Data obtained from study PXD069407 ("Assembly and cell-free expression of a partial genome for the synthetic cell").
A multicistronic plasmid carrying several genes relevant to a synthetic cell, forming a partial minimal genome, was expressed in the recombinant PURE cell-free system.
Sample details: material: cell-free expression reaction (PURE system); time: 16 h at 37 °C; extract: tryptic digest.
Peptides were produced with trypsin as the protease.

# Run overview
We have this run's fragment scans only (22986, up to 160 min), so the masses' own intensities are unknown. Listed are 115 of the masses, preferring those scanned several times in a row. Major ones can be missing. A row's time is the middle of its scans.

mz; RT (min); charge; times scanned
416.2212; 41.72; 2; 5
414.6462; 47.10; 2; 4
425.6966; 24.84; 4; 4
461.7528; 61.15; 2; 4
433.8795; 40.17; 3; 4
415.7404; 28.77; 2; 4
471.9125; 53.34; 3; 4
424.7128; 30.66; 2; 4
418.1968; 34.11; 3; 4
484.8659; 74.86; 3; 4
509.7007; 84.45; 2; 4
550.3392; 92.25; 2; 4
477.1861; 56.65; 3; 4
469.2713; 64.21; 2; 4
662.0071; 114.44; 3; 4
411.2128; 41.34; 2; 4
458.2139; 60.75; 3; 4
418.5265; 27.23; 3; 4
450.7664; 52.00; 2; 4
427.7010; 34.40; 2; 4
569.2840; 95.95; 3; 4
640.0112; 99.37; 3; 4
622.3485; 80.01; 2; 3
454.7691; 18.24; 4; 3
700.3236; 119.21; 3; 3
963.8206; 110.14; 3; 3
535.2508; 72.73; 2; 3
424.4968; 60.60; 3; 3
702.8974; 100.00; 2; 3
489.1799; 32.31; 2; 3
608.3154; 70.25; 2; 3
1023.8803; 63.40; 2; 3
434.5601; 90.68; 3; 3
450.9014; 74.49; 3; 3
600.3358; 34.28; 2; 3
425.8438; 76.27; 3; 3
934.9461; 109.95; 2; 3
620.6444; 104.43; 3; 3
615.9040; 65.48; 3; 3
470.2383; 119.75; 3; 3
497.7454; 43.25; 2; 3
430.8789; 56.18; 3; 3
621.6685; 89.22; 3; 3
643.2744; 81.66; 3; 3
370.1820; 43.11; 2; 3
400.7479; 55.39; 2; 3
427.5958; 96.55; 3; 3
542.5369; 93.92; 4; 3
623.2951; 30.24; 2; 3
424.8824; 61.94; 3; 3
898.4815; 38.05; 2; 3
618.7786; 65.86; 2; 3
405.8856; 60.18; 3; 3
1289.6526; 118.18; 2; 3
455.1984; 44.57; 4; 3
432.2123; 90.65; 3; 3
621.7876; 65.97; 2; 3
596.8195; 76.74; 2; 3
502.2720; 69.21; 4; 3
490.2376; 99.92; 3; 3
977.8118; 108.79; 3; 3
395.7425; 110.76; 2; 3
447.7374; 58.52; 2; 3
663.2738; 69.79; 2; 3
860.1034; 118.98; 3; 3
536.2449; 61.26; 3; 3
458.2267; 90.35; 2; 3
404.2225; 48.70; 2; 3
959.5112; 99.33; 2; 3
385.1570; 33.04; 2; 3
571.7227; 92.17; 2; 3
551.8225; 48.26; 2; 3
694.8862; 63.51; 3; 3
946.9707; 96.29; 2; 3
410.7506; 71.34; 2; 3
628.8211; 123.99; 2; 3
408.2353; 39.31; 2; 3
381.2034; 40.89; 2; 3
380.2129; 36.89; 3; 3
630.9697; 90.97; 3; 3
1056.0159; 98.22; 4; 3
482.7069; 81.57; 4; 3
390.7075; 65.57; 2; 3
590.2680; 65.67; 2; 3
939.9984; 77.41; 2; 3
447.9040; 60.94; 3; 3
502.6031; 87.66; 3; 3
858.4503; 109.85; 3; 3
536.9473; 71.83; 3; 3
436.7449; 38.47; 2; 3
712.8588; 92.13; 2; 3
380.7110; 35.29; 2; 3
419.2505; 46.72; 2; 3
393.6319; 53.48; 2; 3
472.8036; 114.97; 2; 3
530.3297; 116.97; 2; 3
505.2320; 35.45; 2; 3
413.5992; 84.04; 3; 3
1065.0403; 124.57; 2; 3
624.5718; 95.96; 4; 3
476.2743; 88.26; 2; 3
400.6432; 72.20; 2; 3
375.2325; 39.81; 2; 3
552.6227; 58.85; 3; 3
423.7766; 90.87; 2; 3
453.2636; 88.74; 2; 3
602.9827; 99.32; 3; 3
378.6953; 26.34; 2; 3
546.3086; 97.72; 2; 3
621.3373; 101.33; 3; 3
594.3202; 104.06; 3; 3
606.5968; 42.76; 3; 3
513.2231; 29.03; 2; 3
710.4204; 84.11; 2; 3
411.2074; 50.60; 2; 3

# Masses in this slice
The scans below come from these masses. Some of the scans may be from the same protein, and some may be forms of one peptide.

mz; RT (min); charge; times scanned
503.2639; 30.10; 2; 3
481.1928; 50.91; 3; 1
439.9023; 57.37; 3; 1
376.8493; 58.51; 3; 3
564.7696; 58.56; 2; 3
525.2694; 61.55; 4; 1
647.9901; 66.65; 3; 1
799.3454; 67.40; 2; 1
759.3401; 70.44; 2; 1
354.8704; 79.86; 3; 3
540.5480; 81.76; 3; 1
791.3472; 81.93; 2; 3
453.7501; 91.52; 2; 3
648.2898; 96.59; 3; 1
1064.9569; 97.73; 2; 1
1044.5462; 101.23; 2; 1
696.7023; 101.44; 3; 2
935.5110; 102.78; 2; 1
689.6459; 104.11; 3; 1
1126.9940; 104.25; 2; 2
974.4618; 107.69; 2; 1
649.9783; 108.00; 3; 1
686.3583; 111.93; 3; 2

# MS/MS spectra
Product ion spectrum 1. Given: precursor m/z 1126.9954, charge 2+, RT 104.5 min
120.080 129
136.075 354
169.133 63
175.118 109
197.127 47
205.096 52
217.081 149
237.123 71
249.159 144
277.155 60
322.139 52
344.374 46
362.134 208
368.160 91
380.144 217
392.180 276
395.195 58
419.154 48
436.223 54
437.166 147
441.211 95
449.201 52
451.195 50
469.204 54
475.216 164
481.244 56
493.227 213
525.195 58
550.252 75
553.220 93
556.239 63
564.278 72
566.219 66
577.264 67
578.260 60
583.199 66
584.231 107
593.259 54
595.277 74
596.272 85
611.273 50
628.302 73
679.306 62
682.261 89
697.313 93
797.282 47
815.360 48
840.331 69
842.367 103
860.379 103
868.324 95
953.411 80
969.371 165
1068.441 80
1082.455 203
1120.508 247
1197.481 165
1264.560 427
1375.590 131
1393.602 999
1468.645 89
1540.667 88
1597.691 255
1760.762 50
Peptide call: LYDTYGFPVDLTADVC[Glutathione]R
Confidence in the match: 0.90
Protein: Alanine--tRNA ligase (alaS, P00957, Escherichia coli)
Peak assignments:
y10+	1393.60
imm Y	136.08
b3+	392.18
y12+	1597.69
internal-YDT	380.14
b4+	493.23
internal-YDT-H2O	362.13
y7+	1082.46
y6+	969.37
y8+	1197.48
b4-H2O+	475.22
internal-DT	217.08
internal-DTYG	437.17
a2+	249.16
y10-H2O+	1375.59
imm F	120.08
y1+	175.12
b7-H2O+	842.37
b7+	860.38
y5+	868.32
internal-YGF	368.16
y3+	682.26
y11+	1540.67
y2+	583.20
internal-PV-CO	169.13
b2+	277.16
internal-TYGF	469.20
internal-GF	205.10
internal-TYG	322.14
y13+	1760.76
internal-PV	197.13
y4+	797.28

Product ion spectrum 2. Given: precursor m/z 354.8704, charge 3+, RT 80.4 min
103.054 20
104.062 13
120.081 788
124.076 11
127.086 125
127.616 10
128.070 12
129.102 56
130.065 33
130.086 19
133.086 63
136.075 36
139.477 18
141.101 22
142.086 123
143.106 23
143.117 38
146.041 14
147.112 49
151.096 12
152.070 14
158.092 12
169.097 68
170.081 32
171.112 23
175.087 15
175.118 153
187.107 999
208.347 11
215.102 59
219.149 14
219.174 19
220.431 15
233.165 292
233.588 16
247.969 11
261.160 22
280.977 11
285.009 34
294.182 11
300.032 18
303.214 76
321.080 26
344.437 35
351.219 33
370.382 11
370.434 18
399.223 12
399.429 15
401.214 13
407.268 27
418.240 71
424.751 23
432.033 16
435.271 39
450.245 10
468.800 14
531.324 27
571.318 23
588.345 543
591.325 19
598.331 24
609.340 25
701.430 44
Peptide call: DVFLGLDKR
Confidence in the match: 0.99
Protein: Alanine--tRNA ligase (alaS, P00957, Escherichia coli)
Peak assignments:
a2+	187.11
imm F	120.08
y5+	588.35
internal-FL-CO	233.17
y1+	175.12
y2+	303.21
y3+	418.24
b2+	215.10
y6+	701.43
internal-LG-CO	143.12
y6++	351.22
y4+	531.32
y5-NH3+	571.32
y7++	424.75
internal-LG	171.11
internal-FL	261.16
y3-NH3+	401.21
internal-LGLD	399.22
y1-NH3+	158.09

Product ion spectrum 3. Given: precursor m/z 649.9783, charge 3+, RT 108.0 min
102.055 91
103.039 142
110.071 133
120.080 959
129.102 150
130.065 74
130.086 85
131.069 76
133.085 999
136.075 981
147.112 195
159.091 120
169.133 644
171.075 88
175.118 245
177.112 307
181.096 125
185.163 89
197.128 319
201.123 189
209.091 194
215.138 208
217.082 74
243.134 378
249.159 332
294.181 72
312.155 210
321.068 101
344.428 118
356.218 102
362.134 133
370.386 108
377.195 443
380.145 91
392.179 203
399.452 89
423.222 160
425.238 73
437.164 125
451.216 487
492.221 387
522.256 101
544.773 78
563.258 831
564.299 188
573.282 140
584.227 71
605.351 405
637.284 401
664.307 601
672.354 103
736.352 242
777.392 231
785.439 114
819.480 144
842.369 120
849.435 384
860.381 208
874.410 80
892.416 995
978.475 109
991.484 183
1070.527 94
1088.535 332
Against scan 1, this peptide measures about 305.06 Da lighter. The peaks in common include that scan's b3+, b7+ and y1+. Moved by the same mass: that scan's y3+ to 377.20, y4+ to 492.22, y5+ to 563.26, y6+ to 664.31, y7+ to 777.39.
Peptide call: LYDTYGFPVDLTADVCR
Confidence in the match: 0.99
Protein: Alanine--tRNA ligase (alaS, P00957, Escherichia coli)
Peak assignments:
y8+	892.42
imm Y	136.08
imm F	120.08
y5+	563.26
internal-PV-CO	169.13
y6+	664.31
y3+	377.20
y4+	492.22
y10+	1088.54
a2+	249.16
internal-PV	197.13
y1+	175.12
y7+	777.39
internal-PVD	312.16
internal-LT	215.14
b7+	860.38
b3+	392.18
y9+	991.48
internal-YDT-H2O	362.13
internal-DTYG	437.16
b7-H2O+	842.37
y10-H2O+	1070.53
internal-YDT	380.15
y8-H2O+	874.41
y10++	544.77
internal-DT	217.08
internal-PVDL	425.24

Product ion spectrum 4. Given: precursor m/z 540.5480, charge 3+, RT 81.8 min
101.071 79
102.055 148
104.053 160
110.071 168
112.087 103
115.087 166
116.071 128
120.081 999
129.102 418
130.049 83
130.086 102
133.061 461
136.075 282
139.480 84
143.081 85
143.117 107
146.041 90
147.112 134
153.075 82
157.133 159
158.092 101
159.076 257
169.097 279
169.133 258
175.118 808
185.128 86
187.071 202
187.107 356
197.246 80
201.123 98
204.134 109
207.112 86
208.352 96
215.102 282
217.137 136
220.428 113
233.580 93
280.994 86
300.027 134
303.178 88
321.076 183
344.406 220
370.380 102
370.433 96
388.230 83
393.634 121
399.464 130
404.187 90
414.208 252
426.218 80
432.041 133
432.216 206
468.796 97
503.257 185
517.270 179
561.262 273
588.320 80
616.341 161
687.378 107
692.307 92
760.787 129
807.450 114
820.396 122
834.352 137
Peptide call: VDEAGFEAAMEEQR and a calcium ion in place of two protons (+37.947 Da), position not fixed by the fragments
Confidence in the match: 0.90
Protein: Alanine--tRNA ligase (alaS, P00957, Escherichia coli)
Peak assignments:
imm F	120.08
y1+	175.12
a2+	187.11
b2+	215.10
y4+	561.26
y3-H2O+	414.21
y3+	432.22
imm M	104.05
imm E	102.06
y13++	760.79
imm R-NH3	112.09
y1-NH3+	158.09
y5+	692.31
y2+	303.18
imm Q	101.07

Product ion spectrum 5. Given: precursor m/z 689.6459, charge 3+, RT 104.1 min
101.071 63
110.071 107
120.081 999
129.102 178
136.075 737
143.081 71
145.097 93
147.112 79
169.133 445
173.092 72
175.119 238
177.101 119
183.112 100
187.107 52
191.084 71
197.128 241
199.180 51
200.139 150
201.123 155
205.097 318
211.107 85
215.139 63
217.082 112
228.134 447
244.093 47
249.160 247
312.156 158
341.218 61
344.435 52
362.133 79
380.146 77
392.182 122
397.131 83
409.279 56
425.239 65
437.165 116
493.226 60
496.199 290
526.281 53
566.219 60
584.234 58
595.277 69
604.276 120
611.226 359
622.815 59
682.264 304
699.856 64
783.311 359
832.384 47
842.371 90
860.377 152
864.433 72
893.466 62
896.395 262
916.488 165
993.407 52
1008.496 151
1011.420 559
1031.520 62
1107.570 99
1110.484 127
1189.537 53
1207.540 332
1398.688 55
Compared with scan 3, this peptide measures about 119.00 Da heavier. The peaks in common include that scan's b3+, b7+ and y1+. Shifted by that mass: that scan's y3+ to 496.20, y4+ to 611.23, y5+ to 682.26, y6+ to 783.31, y7+ to 896.40.
Peptide call: LYDTYGFPVDLTADVC[Cysteinyl]R
Confidence in the match: 0.90
Protein: Alanine--tRNA ligase (alaS, P00957, Escherichia coli)
Peak assignments:
imm F	120.08
imm Y	136.08
y8+	1011.42
internal-PV-CO	169.13
y4+	611.23
y6+	783.31
y10+	1207.54
internal-GF	205.10
y5+	682.26
y3+	496.20
y7+	896.40
a2+	249.16
internal-PV	197.13
y1+	175.12
internal-PVD	312.16
b7+	860.38
y9+	1110.48
b3+	392.18
y10++	604.28
internal-GF-CO	177.10
internal-DTYG	437.17
internal-DT	217.08
internal-TA-CO	145.10
b7-H2O+	842.37
y2+	397.13
internal-YDT-H2O	362.13
internal-YDT	380.15
internal-TA	173.09
internal-PVDL	425.24
internal-LT	215.14
b4+	493.23
y10-H2O+	1189.54
y8-H2O+	993.41
a7+	832.38

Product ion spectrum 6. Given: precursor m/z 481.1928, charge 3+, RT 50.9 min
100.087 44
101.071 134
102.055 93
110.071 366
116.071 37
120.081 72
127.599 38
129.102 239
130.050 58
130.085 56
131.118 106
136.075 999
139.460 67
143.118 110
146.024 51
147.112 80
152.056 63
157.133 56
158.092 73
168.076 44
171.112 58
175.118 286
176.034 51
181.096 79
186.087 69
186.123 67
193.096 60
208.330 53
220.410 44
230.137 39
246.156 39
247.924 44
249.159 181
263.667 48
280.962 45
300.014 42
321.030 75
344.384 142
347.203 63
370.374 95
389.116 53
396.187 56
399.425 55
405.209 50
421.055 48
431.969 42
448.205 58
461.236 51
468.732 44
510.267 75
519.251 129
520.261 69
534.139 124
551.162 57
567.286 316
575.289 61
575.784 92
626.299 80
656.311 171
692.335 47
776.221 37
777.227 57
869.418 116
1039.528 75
Peptide call: HNDLENVGYTAR plus an iron(III) ion in place of three protons (+52.911 Da), site not determined
Confidence in the match: 0.90
Protein: Alanine--tRNA ligase (alaS, P00957, Escherichia coli)
Peak assignments:
imm Y	136.08
imm H	110.07
y5+	567.29
y1+	175.12
imm E	102.06
y4+	510.27
y1-NH3+	158.09
y3+	347.20
y2+	246.16
b6+	776.22

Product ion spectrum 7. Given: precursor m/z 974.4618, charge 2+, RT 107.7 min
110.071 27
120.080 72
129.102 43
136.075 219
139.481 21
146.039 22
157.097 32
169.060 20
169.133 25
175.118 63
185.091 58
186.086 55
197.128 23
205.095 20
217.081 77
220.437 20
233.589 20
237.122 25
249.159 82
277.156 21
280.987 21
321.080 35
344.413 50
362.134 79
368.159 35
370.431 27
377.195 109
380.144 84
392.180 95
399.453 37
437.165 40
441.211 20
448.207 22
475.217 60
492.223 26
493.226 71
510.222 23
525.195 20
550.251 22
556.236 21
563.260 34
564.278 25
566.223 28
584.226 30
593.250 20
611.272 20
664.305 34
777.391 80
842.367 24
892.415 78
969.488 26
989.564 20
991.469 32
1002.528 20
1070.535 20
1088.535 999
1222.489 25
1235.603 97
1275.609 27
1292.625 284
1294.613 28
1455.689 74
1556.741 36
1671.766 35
The same neutral mass as scan 3, at another charge and at about the same time. Recurring here: scan 3's y1+, y3+, y4+, y5+, y6+, y7+, y8+ and y10+.
Peptide call: LYDTYGFPVDLTADVCR
Confidence in the match: 0.99
Protein: Alanine--tRNA ligase (alaS, P00957, Escherichia coli)
Peak assignments:
y10+	1088.54
y12+	1292.63
imm Y	136.08
y3+	377.20
y11+	1235.60
b3+	392.18
internal-YDT	380.14
a2+	249.16
y7+	777.39
internal-YDT-H2O	362.13
y8+	892.42
internal-DT	217.08
y13+	1455.69
imm F	120.08
b4+	493.23
y1+	175.12
b4-H2O+	475.22
internal-DTYG	437.17
y14+	1556.74
internal-YGF	368.16
y15+	1671.77
y5+	563.26
y6+	664.31
y12-NH3+	1275.61
y4+	492.22
internal-PV-CO	169.13
b7-H2O+	842.37
internal-PV	197.13
b2+	277.16
internal-GF	205.10
y10-H2O+	1070.54

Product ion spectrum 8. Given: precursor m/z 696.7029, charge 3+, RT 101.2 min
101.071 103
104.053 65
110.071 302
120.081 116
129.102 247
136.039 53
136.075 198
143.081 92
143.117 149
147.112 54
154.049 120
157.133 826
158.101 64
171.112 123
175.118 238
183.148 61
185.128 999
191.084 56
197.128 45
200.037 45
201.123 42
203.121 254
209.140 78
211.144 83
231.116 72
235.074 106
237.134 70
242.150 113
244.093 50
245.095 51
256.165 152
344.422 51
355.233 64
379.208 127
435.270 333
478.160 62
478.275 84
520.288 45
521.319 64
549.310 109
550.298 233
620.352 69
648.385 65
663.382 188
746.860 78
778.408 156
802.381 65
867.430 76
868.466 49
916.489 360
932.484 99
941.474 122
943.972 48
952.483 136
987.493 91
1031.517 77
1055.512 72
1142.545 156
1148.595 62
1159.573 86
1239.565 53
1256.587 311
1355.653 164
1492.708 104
Peptide call: IAAVLQHVNSNYDIDLFR
Confidence in the match: 0.99
Protein: Alanine--tRNA ligase (alaS, P00957, Escherichia coli)
Peak assignments:
b2+	185.13
a2+	157.13
y3+	435.27
y10+	1256.59
imm H	110.07
y1+	175.12
y4+	550.30
imm Y	136.08
y5+	663.38
y11+	1355.65
y9+	1142.55
y6+	778.41
b3+	256.17
internal-AV-CO	143.12
y16++	952.48
internal-LQH	379.21
internal-AV	171.11
y7+	941.47
imm F	120.08
internal-LQ	242.15
y12+	1492.71
imm Q	101.07
internal-AA	143.08
internal-VLQH	478.28
internal-HV-CO	209.14
y12++	746.86
y14++	867.43
y8+	1055.51
internal-HV	237.13
y13-NH3++	802.38
b4+	355.23
y10-NH3+	1239.57
y16-NH3++	943.97
Further peaks fit a co-eluting peptide: SM[Oxidation]QDPIADMLTR/2 at m/z 697.33, with b2+ 235.07, b4+ 478.16, y4+ 520.29, y8+ 916.49, y9+ 1031.52, y10+ 1159.57

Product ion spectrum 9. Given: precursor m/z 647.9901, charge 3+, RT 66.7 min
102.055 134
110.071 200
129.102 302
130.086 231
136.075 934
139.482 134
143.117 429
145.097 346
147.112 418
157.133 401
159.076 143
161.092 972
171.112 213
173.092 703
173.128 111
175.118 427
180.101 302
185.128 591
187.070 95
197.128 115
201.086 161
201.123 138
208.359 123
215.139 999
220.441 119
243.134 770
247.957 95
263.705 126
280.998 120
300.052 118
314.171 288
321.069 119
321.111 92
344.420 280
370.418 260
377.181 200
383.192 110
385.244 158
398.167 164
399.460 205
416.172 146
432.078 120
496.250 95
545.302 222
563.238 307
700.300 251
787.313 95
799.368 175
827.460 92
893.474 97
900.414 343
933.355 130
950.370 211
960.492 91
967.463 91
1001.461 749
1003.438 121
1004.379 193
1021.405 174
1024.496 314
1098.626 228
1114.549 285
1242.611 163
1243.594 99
Peptide call: IEAVTGEGAITTVHADSDR
Confidence in the match: 0.99
Protein: a variant or close relative of Alanine--tRNA ligase (alaS, P00957, Escherichia coli)
Peak assignments:
a2+	215.14
b2+	243.13
y9+	1001.46
y1+	175.12
y8+	900.41
y5+	563.24
b3+	314.17
y10+	1114.55
y6+	700.30
y3+	377.18
imm H	110.07
y7+	799.37
y12+	1242.61
imm E	102.06

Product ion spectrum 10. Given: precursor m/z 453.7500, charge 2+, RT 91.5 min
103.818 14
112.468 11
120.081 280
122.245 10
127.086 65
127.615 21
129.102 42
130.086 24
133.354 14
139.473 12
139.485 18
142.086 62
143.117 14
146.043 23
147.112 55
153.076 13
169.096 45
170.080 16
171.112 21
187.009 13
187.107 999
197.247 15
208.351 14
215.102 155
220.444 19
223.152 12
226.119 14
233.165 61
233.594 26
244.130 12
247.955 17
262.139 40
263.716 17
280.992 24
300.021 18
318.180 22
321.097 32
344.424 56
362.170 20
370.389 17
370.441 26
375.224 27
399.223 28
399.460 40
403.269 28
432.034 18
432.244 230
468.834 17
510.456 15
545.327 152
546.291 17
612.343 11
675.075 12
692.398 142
Relative to scan 2, this peptide measures about 156.10 Da lighter. The peaks in common include that scan's b2+. Moved by the same mass: scan 2's y2+ to 147.11 (y1+ here), y3+ to 262.14 (y2+ here), y4+ to 375.22 (y3+ here), y5+ to 432.24 (y4+ here), y6+ to 545.33 (y5+ here).
Peptide call: DVFLGLDK
Confidence in the match: 0.99
Protein: Alanine--tRNA ligase (alaS, P00957, Escherichia coli)
Peak assignments:
a2+	187.11
imm F	120.08
y4+	432.24
b2+	215.10
y5+	545.33
y6+	692.40
y1+	147.11
y1-H2O+	129.10
y2+	262.14
internal-LGLD	399.22
y3+	375.22
y1-NH3+	130.09
internal-FLG	318.18
internal-LG	171.11
b3+	362.17
internal-LG-CO	143.12
y2-H2O+	244.13

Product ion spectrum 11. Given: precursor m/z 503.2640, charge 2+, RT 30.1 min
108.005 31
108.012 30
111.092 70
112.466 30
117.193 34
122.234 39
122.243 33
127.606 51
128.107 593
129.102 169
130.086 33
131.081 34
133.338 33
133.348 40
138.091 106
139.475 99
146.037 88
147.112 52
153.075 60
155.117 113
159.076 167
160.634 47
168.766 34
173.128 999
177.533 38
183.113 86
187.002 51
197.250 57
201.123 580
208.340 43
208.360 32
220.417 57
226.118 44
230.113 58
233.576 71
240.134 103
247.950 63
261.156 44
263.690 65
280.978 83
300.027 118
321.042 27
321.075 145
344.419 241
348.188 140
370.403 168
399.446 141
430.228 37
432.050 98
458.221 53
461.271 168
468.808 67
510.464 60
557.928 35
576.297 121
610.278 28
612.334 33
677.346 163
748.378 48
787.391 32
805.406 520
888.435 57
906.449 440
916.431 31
Peptide call: VTGATDLSNK
Confidence in the match: 0.99
Protein: Alanine--tRNA ligase (alaS, P00957, Escherichia coli)
Peak assignments:
a2+	173.13
b2+	201.12
y8+	805.41
y9+	906.45
y1-H2O+	129.10
y4+	461.27
internal-TG	159.08
y6+	677.35
y3+	348.19
y5+	576.30
b3-H2O+	240.13
b2-H2O+	183.11
internal-TGA	230.11
y9-H2O+	888.44
y1+	147.11
y7+	748.38
y2+	261.16
b5+	430.23
internal-TG-CO	131.08
y1-NH3+	130.09
y8-H2O+	787.39

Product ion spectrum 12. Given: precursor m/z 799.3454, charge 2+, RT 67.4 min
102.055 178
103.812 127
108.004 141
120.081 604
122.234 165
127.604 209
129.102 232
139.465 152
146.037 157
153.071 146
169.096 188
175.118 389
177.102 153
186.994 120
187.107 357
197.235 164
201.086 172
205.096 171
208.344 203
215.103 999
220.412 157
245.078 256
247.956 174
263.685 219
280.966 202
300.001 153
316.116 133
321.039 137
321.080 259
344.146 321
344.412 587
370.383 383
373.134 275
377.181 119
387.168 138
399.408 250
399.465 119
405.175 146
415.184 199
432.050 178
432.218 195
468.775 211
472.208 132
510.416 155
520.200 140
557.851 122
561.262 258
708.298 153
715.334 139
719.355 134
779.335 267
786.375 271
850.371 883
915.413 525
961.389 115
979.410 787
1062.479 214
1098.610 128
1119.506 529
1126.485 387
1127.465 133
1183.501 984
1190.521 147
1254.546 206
Compared with scan 4, this peptide measures about 21.95 Da lighter. Recurring here: that scan's b2+, y1+, y3+ and y4+.
Peptide call: VDEAGFEAAM[Oxidation]EEQR
Confidence in the match: 0.99
Protein: Alanine--tRNA ligase (alaS, P00957, Escherichia coli)
Peak assignments:
b2+	215.10
y10+	1183.50
y7+	850.37
y8+	979.41
imm F	120.08
y10-CH4SO+	1119.51
y8-CH4SO+	915.41
y1+	175.12
y9+	1126.49
a2+	187.11
b3+	344.15
internal-DEAG	373.13
y7-CH4SO+	786.38
y6+	779.34
y4+	561.26
internal-DE	245.08
y9-CH4SO+	1062.48
y11+	1254.55
b4+	415.18
y3+	432.22
imm E	102.06
internal-EA	201.09
internal-GF	205.10
y5+	708.30
internal-GF-CO	177.10
internal-EAGF	405.18
y6-CH4SO+	715.33
internal-DEA	316.12
b5+	472.21
y8-H2O+	961.39

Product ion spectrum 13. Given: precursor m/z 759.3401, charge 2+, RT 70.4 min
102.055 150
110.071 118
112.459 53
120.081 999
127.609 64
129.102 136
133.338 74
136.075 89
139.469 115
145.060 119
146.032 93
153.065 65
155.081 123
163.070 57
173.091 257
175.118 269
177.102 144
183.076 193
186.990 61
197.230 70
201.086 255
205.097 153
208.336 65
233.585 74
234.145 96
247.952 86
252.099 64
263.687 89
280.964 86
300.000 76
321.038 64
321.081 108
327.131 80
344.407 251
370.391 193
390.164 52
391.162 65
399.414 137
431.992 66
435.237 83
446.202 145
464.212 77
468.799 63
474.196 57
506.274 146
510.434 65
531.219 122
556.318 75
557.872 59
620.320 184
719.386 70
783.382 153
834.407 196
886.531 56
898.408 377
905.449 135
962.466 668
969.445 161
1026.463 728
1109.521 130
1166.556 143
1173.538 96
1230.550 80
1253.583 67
Peptide call: EASGFGADYNAM[Oxidation]IR
Confidence in the match: 0.99
Protein: Alanine--tRNA ligase (alaS, P00957, Escherichia coli)
Peak assignments:
imm F	120.08
y9+	1026.46
y9-CH4SO+	962.47
y7+	898.41
y1+	175.12
a2+	173.09
b2+	201.09
y7-CH4SO+	834.41
b2-H2O+	183.08
y5+	620.32
y8+	969.45
internal-GF	205.10
y6+	783.38
a1+	102.06
y4+	506.27
internal-NAM[Oxidation]I	446.20
internal-GF-CO	177.10
y11-CH4SO+	1166.56
y8-CH4SO+	905.45
b6-H2O+	531.22
internal-SG	145.06
y10+	1173.54
imm Y	136.08
y3+	435.24
b4-H2O+	327.13
y11+	1230.55
y5-CH4SO+	556.32
y6-CH4SO+	719.39
y12-CH4SO+	1253.58
internal-FGAD	391.16
b5-H2O+	474.20

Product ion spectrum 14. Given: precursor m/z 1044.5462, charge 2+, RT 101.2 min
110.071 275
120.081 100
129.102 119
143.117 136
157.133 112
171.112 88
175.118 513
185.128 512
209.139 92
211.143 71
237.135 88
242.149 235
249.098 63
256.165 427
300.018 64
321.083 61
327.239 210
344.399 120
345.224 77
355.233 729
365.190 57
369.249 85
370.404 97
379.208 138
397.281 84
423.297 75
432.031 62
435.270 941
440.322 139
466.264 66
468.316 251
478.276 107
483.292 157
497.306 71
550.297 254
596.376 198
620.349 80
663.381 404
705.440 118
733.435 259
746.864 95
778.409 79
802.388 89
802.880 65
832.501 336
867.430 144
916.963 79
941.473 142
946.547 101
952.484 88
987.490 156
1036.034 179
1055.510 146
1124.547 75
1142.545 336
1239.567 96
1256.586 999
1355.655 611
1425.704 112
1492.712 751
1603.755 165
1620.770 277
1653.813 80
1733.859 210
The same neutral mass as scan 8, in a different charge state and at about the same time. The peaks in common include that scan's y8+, y9+, y10+, y11+, y12+, y12++, y14++ and y16++.
Peptide call: IAAVLQHVNSNYDIDLFR
Confidence in the match: 0.99
Protein: Alanine--tRNA ligase (alaS, P00957, Escherichia coli)
Peak assignments:
y10+	1256.59
y3+	435.27
y12+	1492.71
b4+	355.23
y11+	1355.66
y1+	175.12
b2+	185.13
b3+	256.17
y5+	663.38
b8+	832.50
y9+	1142.55
y13+	1620.77
imm H	110.07
b7+	733.44
y4+	550.30
b5+	468.32
internal-LQ	242.15
y14+	1733.86
a4+	327.24
b6+	596.38
precursor-NH3++	1036.03
y13-NH3+	1603.76
y8+	1055.51
y14++	867.43
y7+	941.47
a5+	440.32
internal-LQH	379.21
internal-AV-CO	143.12
a7+	705.44
b13+	1425.70
a2+	157.13
internal-VLQH	478.28
b9+	946.55
imm F	120.08
y10-NH3+	1239.57
y12++	746.86
internal-HV-CO	209.14
internal-HV	237.14
internal-AV	171.11
y16++	952.48
b15+	1653.81
y6+	778.41
y15++	916.96
internal-QHV	365.19

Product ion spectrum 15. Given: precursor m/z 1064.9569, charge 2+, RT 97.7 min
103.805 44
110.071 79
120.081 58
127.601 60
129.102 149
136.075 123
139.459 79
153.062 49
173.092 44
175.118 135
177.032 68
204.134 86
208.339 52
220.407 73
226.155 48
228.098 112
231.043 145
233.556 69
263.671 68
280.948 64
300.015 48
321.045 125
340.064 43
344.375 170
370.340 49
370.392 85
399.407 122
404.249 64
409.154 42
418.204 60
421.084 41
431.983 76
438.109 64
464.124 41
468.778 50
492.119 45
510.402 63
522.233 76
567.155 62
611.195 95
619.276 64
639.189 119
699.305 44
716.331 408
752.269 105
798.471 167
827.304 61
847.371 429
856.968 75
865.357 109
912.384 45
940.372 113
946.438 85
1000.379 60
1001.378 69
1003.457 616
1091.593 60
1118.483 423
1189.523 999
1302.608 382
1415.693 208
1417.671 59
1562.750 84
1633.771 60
Peptide call: SC[Glutathione]AFLIADGVMPSNENR
Confidence in the match: 0.90
Protein: Alanine--tRNA ligase (alaS, P00957, Escherichia coli)
Peak assignments:
y11+	1189.52
y9+	1003.46
y7+	847.37
y10+	1118.48
y6+	716.33
y12+	1302.61
y13+	1415.69
y1+	175.12
y8+	946.44
y14+	1562.75
y5+	619.28
b3+	567.16
b5+	827.30
y3+	418.20
imm F	120.08
y6-NH3+	699.31

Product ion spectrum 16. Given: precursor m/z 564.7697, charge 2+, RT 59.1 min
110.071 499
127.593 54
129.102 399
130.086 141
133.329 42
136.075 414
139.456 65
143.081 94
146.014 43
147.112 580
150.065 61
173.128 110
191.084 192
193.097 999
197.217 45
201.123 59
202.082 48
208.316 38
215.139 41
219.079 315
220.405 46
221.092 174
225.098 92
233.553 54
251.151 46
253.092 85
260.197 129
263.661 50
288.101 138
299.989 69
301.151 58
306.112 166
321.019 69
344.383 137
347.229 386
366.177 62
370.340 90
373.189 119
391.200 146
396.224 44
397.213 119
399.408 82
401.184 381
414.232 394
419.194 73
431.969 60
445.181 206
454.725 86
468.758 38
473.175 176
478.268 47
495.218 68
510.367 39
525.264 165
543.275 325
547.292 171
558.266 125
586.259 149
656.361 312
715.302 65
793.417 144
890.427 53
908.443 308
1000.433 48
Peptide call: GYDHLELN[Ammonia-loss]GK
Confidence in the match: 0.70
Protein: Alanine--tRNA ligase (alaS, P00957, Escherichia coli), if the peptide is right
Peak assignments:
a2+	193.10
y1+	147.11
imm H	110.07
imm Y	136.08
y1-H2O+	129.10
y4+	414.23
y5+	543.28
y6+	656.36
y8+	908.44
a4+	445.18
b4+	473.18
b2+	221.09
y5-H2O+	525.26
b5+	586.26
y7+	793.42
y1-NH3+	130.09
a5+	558.27
y7++	397.21
internal-DH-CO	225.10
y8++	454.73
internal-DH	253.09
internal-DHLE	495.22
b6+	715.30
internal-DHL	366.18
y3+	301.15
y8-H2O+	890.43
internal-HL	251.15
y4-H2O+	396.22

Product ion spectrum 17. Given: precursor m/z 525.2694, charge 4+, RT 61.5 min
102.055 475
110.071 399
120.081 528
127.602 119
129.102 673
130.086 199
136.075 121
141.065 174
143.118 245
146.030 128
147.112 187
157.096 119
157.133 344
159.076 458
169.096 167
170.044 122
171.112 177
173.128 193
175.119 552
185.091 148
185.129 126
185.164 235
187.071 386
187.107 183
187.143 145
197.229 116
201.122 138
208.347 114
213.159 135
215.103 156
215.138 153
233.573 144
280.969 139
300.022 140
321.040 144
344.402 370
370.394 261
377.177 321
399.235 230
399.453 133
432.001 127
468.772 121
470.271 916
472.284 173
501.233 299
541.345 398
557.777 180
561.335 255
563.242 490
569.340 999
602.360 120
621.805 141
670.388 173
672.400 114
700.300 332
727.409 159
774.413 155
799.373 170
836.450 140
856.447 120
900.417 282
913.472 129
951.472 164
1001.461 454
Relative to scan 9, this peptide measures about 156.10 Da heavier. Shared peaks include that scan's y1+, y3+, y5+, y6+, y7+, y8+ and y9+. Shifted by that mass: that scan's b2+ to 399.24 (b3+ here), b3+ to 470.27 (b4+ here).
Peptide call: RIEAVTGEGAITTVHADSDR
Confidence in the match: 0.99
Protein: a variant or close relative of Alanine--tRNA ligase (alaS, P00957, Escherichia coli)
Peak assignments:
b5+	569.34
b4+	470.27
y1+	175.12
y5+	563.24
imm E	102.06
y9+	1001.46
imm H	110.07
a5+	541.35
y6+	700.30
y3+	377.18
y9++	501.23
y8+	900.42
b3+	399.24
y10++	557.78
b6+	670.39
y7+	799.37
b7+	727.41
y12++	621.81
b9+	913.47
b8+	856.45

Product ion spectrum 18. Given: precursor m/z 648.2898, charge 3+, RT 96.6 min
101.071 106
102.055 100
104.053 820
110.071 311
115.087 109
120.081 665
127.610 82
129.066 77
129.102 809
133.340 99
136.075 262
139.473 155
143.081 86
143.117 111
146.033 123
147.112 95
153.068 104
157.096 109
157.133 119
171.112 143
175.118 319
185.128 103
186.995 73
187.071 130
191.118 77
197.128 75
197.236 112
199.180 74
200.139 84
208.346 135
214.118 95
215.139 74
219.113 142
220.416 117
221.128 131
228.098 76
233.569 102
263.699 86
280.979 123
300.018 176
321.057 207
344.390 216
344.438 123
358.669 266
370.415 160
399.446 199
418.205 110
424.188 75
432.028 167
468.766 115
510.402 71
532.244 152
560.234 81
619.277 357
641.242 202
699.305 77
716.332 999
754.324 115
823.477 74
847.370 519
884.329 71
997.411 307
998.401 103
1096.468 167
Relative to scan 15, the neutral mass is about 186.05 Da lighter. Recurring here: that scan's y1+, y3+, y5+, y6+ and y7+. Shifted by that mass: that scan's b5+ to 641.24.
Peptide call: SC[Cysteinyl]AFLIADGVMPSNENR
Confidence in the match: 0.85
Protein: Alanine--tRNA ligase (alaS, P00957, Escherichia coli)
Peak assignments:
y6+	716.33
imm M	104.05
internal-GV-CO	129.10
imm F	120.08
y7+	847.37
y5+	619.28
y1+	175.12
b9+	997.41
y6++	358.67
b5+	641.24
b10+	1096.47
y4+	532.24
internal-AF	219.11
internal-AD	187.07
internal-IA-CO	157.13
b6+	754.32
y3+	418.21
internal-GV	157.10
internal-IA	185.13
imm E	102.06
internal-AF-CO	191.12
y6-NH3+	699.31
y7++	424.19

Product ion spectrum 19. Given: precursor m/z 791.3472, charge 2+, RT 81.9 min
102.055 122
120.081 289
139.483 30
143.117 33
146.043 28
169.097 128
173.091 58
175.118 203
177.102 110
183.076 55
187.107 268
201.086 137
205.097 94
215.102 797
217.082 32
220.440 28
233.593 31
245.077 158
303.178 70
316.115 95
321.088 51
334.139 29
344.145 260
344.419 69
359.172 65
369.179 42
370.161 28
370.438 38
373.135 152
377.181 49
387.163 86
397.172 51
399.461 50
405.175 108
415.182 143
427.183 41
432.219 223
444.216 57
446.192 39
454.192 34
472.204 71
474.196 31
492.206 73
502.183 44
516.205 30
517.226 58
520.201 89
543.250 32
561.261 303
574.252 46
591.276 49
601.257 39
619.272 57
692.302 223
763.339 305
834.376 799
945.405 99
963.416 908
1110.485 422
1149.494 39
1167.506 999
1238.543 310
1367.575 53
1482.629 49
Compared with scan 12, this peptide measures about 16.00 Da lighter. The peaks in common include that scan's b2+, b3+, b4+, b5+, y1+, y3+ and y4+. Shifted by that mass: scan 12's y5+ to 692.30, y6+ to 763.34, y7+ to 834.38, y8+ to 963.42, y9+ to 1110.49.
Peptide call: VDEAGFEAAMEEQR
Confidence in the match: 0.99
Protein: Alanine--tRNA ligase (alaS, P00957, Escherichia coli)
Peak assignments:
y10+	1167.51
y8+	963.42
y7+	834.38
b2+	215.10
y9+	1110.49
y11+	1238.54
y6+	763.34
y4+	561.26
imm F	120.08
a2+	187.11
b3+	344.15
y5+	692.30
y3+	432.22
y1+	175.12
internal-DE	245.08
internal-DEAG	373.14
b4+	415.18
internal-EA	201.09
imm E	102.06
internal-GF-CO	177.10
internal-EAGF	405.18
y8-H2O+	945.41
internal-DEA	316.12
internal-GF	205.10
b5+	472.20
y2+	303.18
internal-EA-CO	173.09
b6+	619.27
internal-EA-H2O	183.08
y12+	1367.58
b4-H2O+	397.17
a6+	591.28
b6-H2O+	601.26
y10-H2O+	1149.49
b5-H2O+	454.19
y4-H2O+	543.25
internal-DE-CO	217.08
internal-GFE	334.14

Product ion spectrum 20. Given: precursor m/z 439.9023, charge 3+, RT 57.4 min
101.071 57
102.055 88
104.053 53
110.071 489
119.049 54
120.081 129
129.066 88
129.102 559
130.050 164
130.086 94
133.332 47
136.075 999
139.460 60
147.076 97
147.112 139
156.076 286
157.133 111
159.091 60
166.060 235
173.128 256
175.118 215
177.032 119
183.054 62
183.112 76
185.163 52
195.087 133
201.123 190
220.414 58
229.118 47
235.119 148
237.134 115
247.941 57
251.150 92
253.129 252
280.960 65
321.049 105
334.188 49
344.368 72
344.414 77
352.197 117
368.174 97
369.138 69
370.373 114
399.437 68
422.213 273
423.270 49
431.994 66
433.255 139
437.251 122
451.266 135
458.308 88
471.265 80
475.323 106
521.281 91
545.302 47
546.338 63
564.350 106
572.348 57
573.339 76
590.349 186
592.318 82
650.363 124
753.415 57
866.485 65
Peptide call: GHQVVASSSLVPH
Confidence in the match: 0.99
Protein: Alanine--tRNA ligase (alaS, P00957, Escherichia coli)
Peak assignments:
imm H	110.07
y1+	156.08
b4+	422.21
y2+	253.13
y2-H2O+	235.12
b2+	195.09
y3+	352.20
b5+	521.28
b6+	592.32
imm Q	101.07
y3-H2O+	334.19

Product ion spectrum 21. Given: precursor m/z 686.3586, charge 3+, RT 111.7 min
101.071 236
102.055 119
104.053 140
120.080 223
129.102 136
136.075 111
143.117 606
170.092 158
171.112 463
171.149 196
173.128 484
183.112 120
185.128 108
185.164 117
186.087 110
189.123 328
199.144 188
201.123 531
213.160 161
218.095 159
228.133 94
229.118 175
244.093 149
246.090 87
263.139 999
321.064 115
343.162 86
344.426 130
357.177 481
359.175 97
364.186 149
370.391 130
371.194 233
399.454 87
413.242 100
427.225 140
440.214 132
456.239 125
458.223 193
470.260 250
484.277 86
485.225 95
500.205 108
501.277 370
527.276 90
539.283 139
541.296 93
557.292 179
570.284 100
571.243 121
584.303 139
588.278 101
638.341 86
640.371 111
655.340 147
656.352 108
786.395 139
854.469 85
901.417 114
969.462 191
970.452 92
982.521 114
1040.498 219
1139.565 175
Peptide call: AVDAINAGQEAVVVLDQTPF
Confidence in the match: 0.99
Protein: Alanine--tRNA ligase (alaS, P00957, Escherichia coli)
Peak assignments:
y2+	263.14
a2+	143.12
b4+	357.18
b2+	171.11
b5+	470.26
imm Q	101.07
imm F	120.08
b11+	1040.50
internal-LDQT	458.22
b10+	969.46
b12+	1139.57
y3+	364.19
b7+	655.34
b6+	584.30
imm E	102.06

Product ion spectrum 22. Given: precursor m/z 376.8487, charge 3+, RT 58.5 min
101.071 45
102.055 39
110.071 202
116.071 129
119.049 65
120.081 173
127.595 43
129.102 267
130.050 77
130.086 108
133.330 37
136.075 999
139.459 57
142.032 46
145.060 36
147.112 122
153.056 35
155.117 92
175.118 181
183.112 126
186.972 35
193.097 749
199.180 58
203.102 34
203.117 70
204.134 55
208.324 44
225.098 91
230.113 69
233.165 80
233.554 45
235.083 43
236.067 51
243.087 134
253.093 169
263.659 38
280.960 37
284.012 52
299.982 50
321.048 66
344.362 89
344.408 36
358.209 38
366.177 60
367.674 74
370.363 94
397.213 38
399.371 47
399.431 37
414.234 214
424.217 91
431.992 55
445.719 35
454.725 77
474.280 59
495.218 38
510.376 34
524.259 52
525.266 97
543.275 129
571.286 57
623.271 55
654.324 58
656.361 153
Peptide call: GYDHLELN[Ammonia-loss]GK
Confidence in the match: 0.75
Protein: Alanine--tRNA ligase (alaS, P00957, Escherichia coli), if the peptide is right
Peak assignments:
imm Y	136.08
a2+	193.10
y1-H2O+	129.10
y4+	414.23
imm H	110.07
internal-DH	253.09
y6+	656.36
y5+	543.28
y1+	147.11
y1-NH3+	130.09
y5-H2O+	525.27
internal-DH-CO	225.10
y8++	454.73
internal-DHL	366.18
y2+	204.13
imm E	102.06
internal-DHLE	495.22
y7++	397.21
y8-H2O++	445.72

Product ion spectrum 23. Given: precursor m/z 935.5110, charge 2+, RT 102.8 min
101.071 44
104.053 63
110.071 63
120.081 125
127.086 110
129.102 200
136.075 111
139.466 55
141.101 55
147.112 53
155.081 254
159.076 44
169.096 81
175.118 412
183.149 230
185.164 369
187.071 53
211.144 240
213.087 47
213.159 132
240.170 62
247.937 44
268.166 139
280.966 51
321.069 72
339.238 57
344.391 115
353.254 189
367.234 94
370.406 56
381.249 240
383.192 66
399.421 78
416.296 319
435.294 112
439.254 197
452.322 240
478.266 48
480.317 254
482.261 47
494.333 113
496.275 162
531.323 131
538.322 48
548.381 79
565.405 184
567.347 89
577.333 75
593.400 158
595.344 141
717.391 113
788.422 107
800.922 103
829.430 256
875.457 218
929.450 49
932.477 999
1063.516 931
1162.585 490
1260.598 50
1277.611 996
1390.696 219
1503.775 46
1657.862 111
Peptide call: LVGPLIDVMGSAGEDLKR
Confidence in the match: 0.99
Protein: Alanine--tRNA ligase (alaS, P00957, Escherichia coli)
Peak assignments:
y9+	932.48
y12+	1277.61
y10+	1063.52
y11+	1162.59
y1+	175.12
a2+	185.16
y3+	416.30
y16++	829.43
internal-GP	155.08
b5+	480.32
internal-PL	211.14
internal-GPLI	381.25
a5+	452.32
internal-PL-CO	183.15
y13+	1390.70
y8+	875.46
internal-PLID	439.25
a6+	565.41
b6+	593.40
internal-GPL	268.17
b2+	213.16
y4+	531.32
y6+	717.39
y16+	1657.86
internal-GP-CO	127.09
y7+	788.42
y15++	800.92
b4+	367.23
imm M	104.05
a4+	339.24
internal-GE	187.07
internal-PLIDV	538.32
y14+	1503.78
internal-SA	159.08

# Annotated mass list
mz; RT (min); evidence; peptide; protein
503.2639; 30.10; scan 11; VTGATDLSNK; alaS
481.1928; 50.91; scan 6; HNDLENVGYTAR + an iron(III) ion in place of three protons (+52.911 Da) (site open); alaS
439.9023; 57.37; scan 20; GHQVVASSSLVPH; alaS
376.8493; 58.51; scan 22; GYDHLELN[Ammonia-loss]GK (uncertain); alaS, if the peptide is right
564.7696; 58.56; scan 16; GYDHLELN[Ammonia-loss]GK (uncertain); alaS, if the peptide is right
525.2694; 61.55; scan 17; RIEAVTGEGAITTVHADSDR; a variant or close relative of alaS
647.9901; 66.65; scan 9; IEAVTGEGAITTVHADSDR; a variant or close relative of alaS
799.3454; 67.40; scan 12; VDEAGFEAAM[Oxidation]EEQR; alaS
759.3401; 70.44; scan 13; EASGFGADYNAM[Oxidation]IR; alaS
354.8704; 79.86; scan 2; DVFLGLDKR; alaS
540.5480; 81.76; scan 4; VDEAGFEAAMEEQR and a calcium ion in place of two protons (+37.947 Da), position not fixed by the fragments; alaS
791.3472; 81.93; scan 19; VDEAGFEAAMEEQR; alaS
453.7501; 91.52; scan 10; DVFLGLDK; alaS
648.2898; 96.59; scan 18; SC[Cysteinyl]AFLIADGVMPSNENR; alaS
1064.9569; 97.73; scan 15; SC[Glutathione]AFLIADGVMPSNENR; alaS
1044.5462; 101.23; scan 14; IAAVLQHVNSNYDIDLFR; alaS
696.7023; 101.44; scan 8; IAAVLQHVNSNYDIDLFR; alaS
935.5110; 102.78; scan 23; LVGPLIDVMGSAGEDLKR; alaS
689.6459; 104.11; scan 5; LYDTYGFPVDLTADVC[Cysteinyl]R; alaS
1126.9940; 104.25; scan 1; LYDTYGFPVDLTADVC[Glutathione]R; alaS
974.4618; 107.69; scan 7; LYDTYGFPVDLTADVCR; alaS
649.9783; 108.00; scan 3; LYDTYGFPVDLTADVCR; alaS
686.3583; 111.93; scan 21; AVDAINAGQEAVVVLDQTPF; alaS

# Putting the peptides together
- Scans 1, 2, 3, 4, 5, 6, 7, 8, 9, 10, 11, 12, 13, 14, 15, 17, 18, 19, 20, 21 and 23: 14 peptides of Alanine--tRNA ligase (alaS, P00957, Escherichia coli) or of its close relatives. Scans 16 and 22 may belong here too.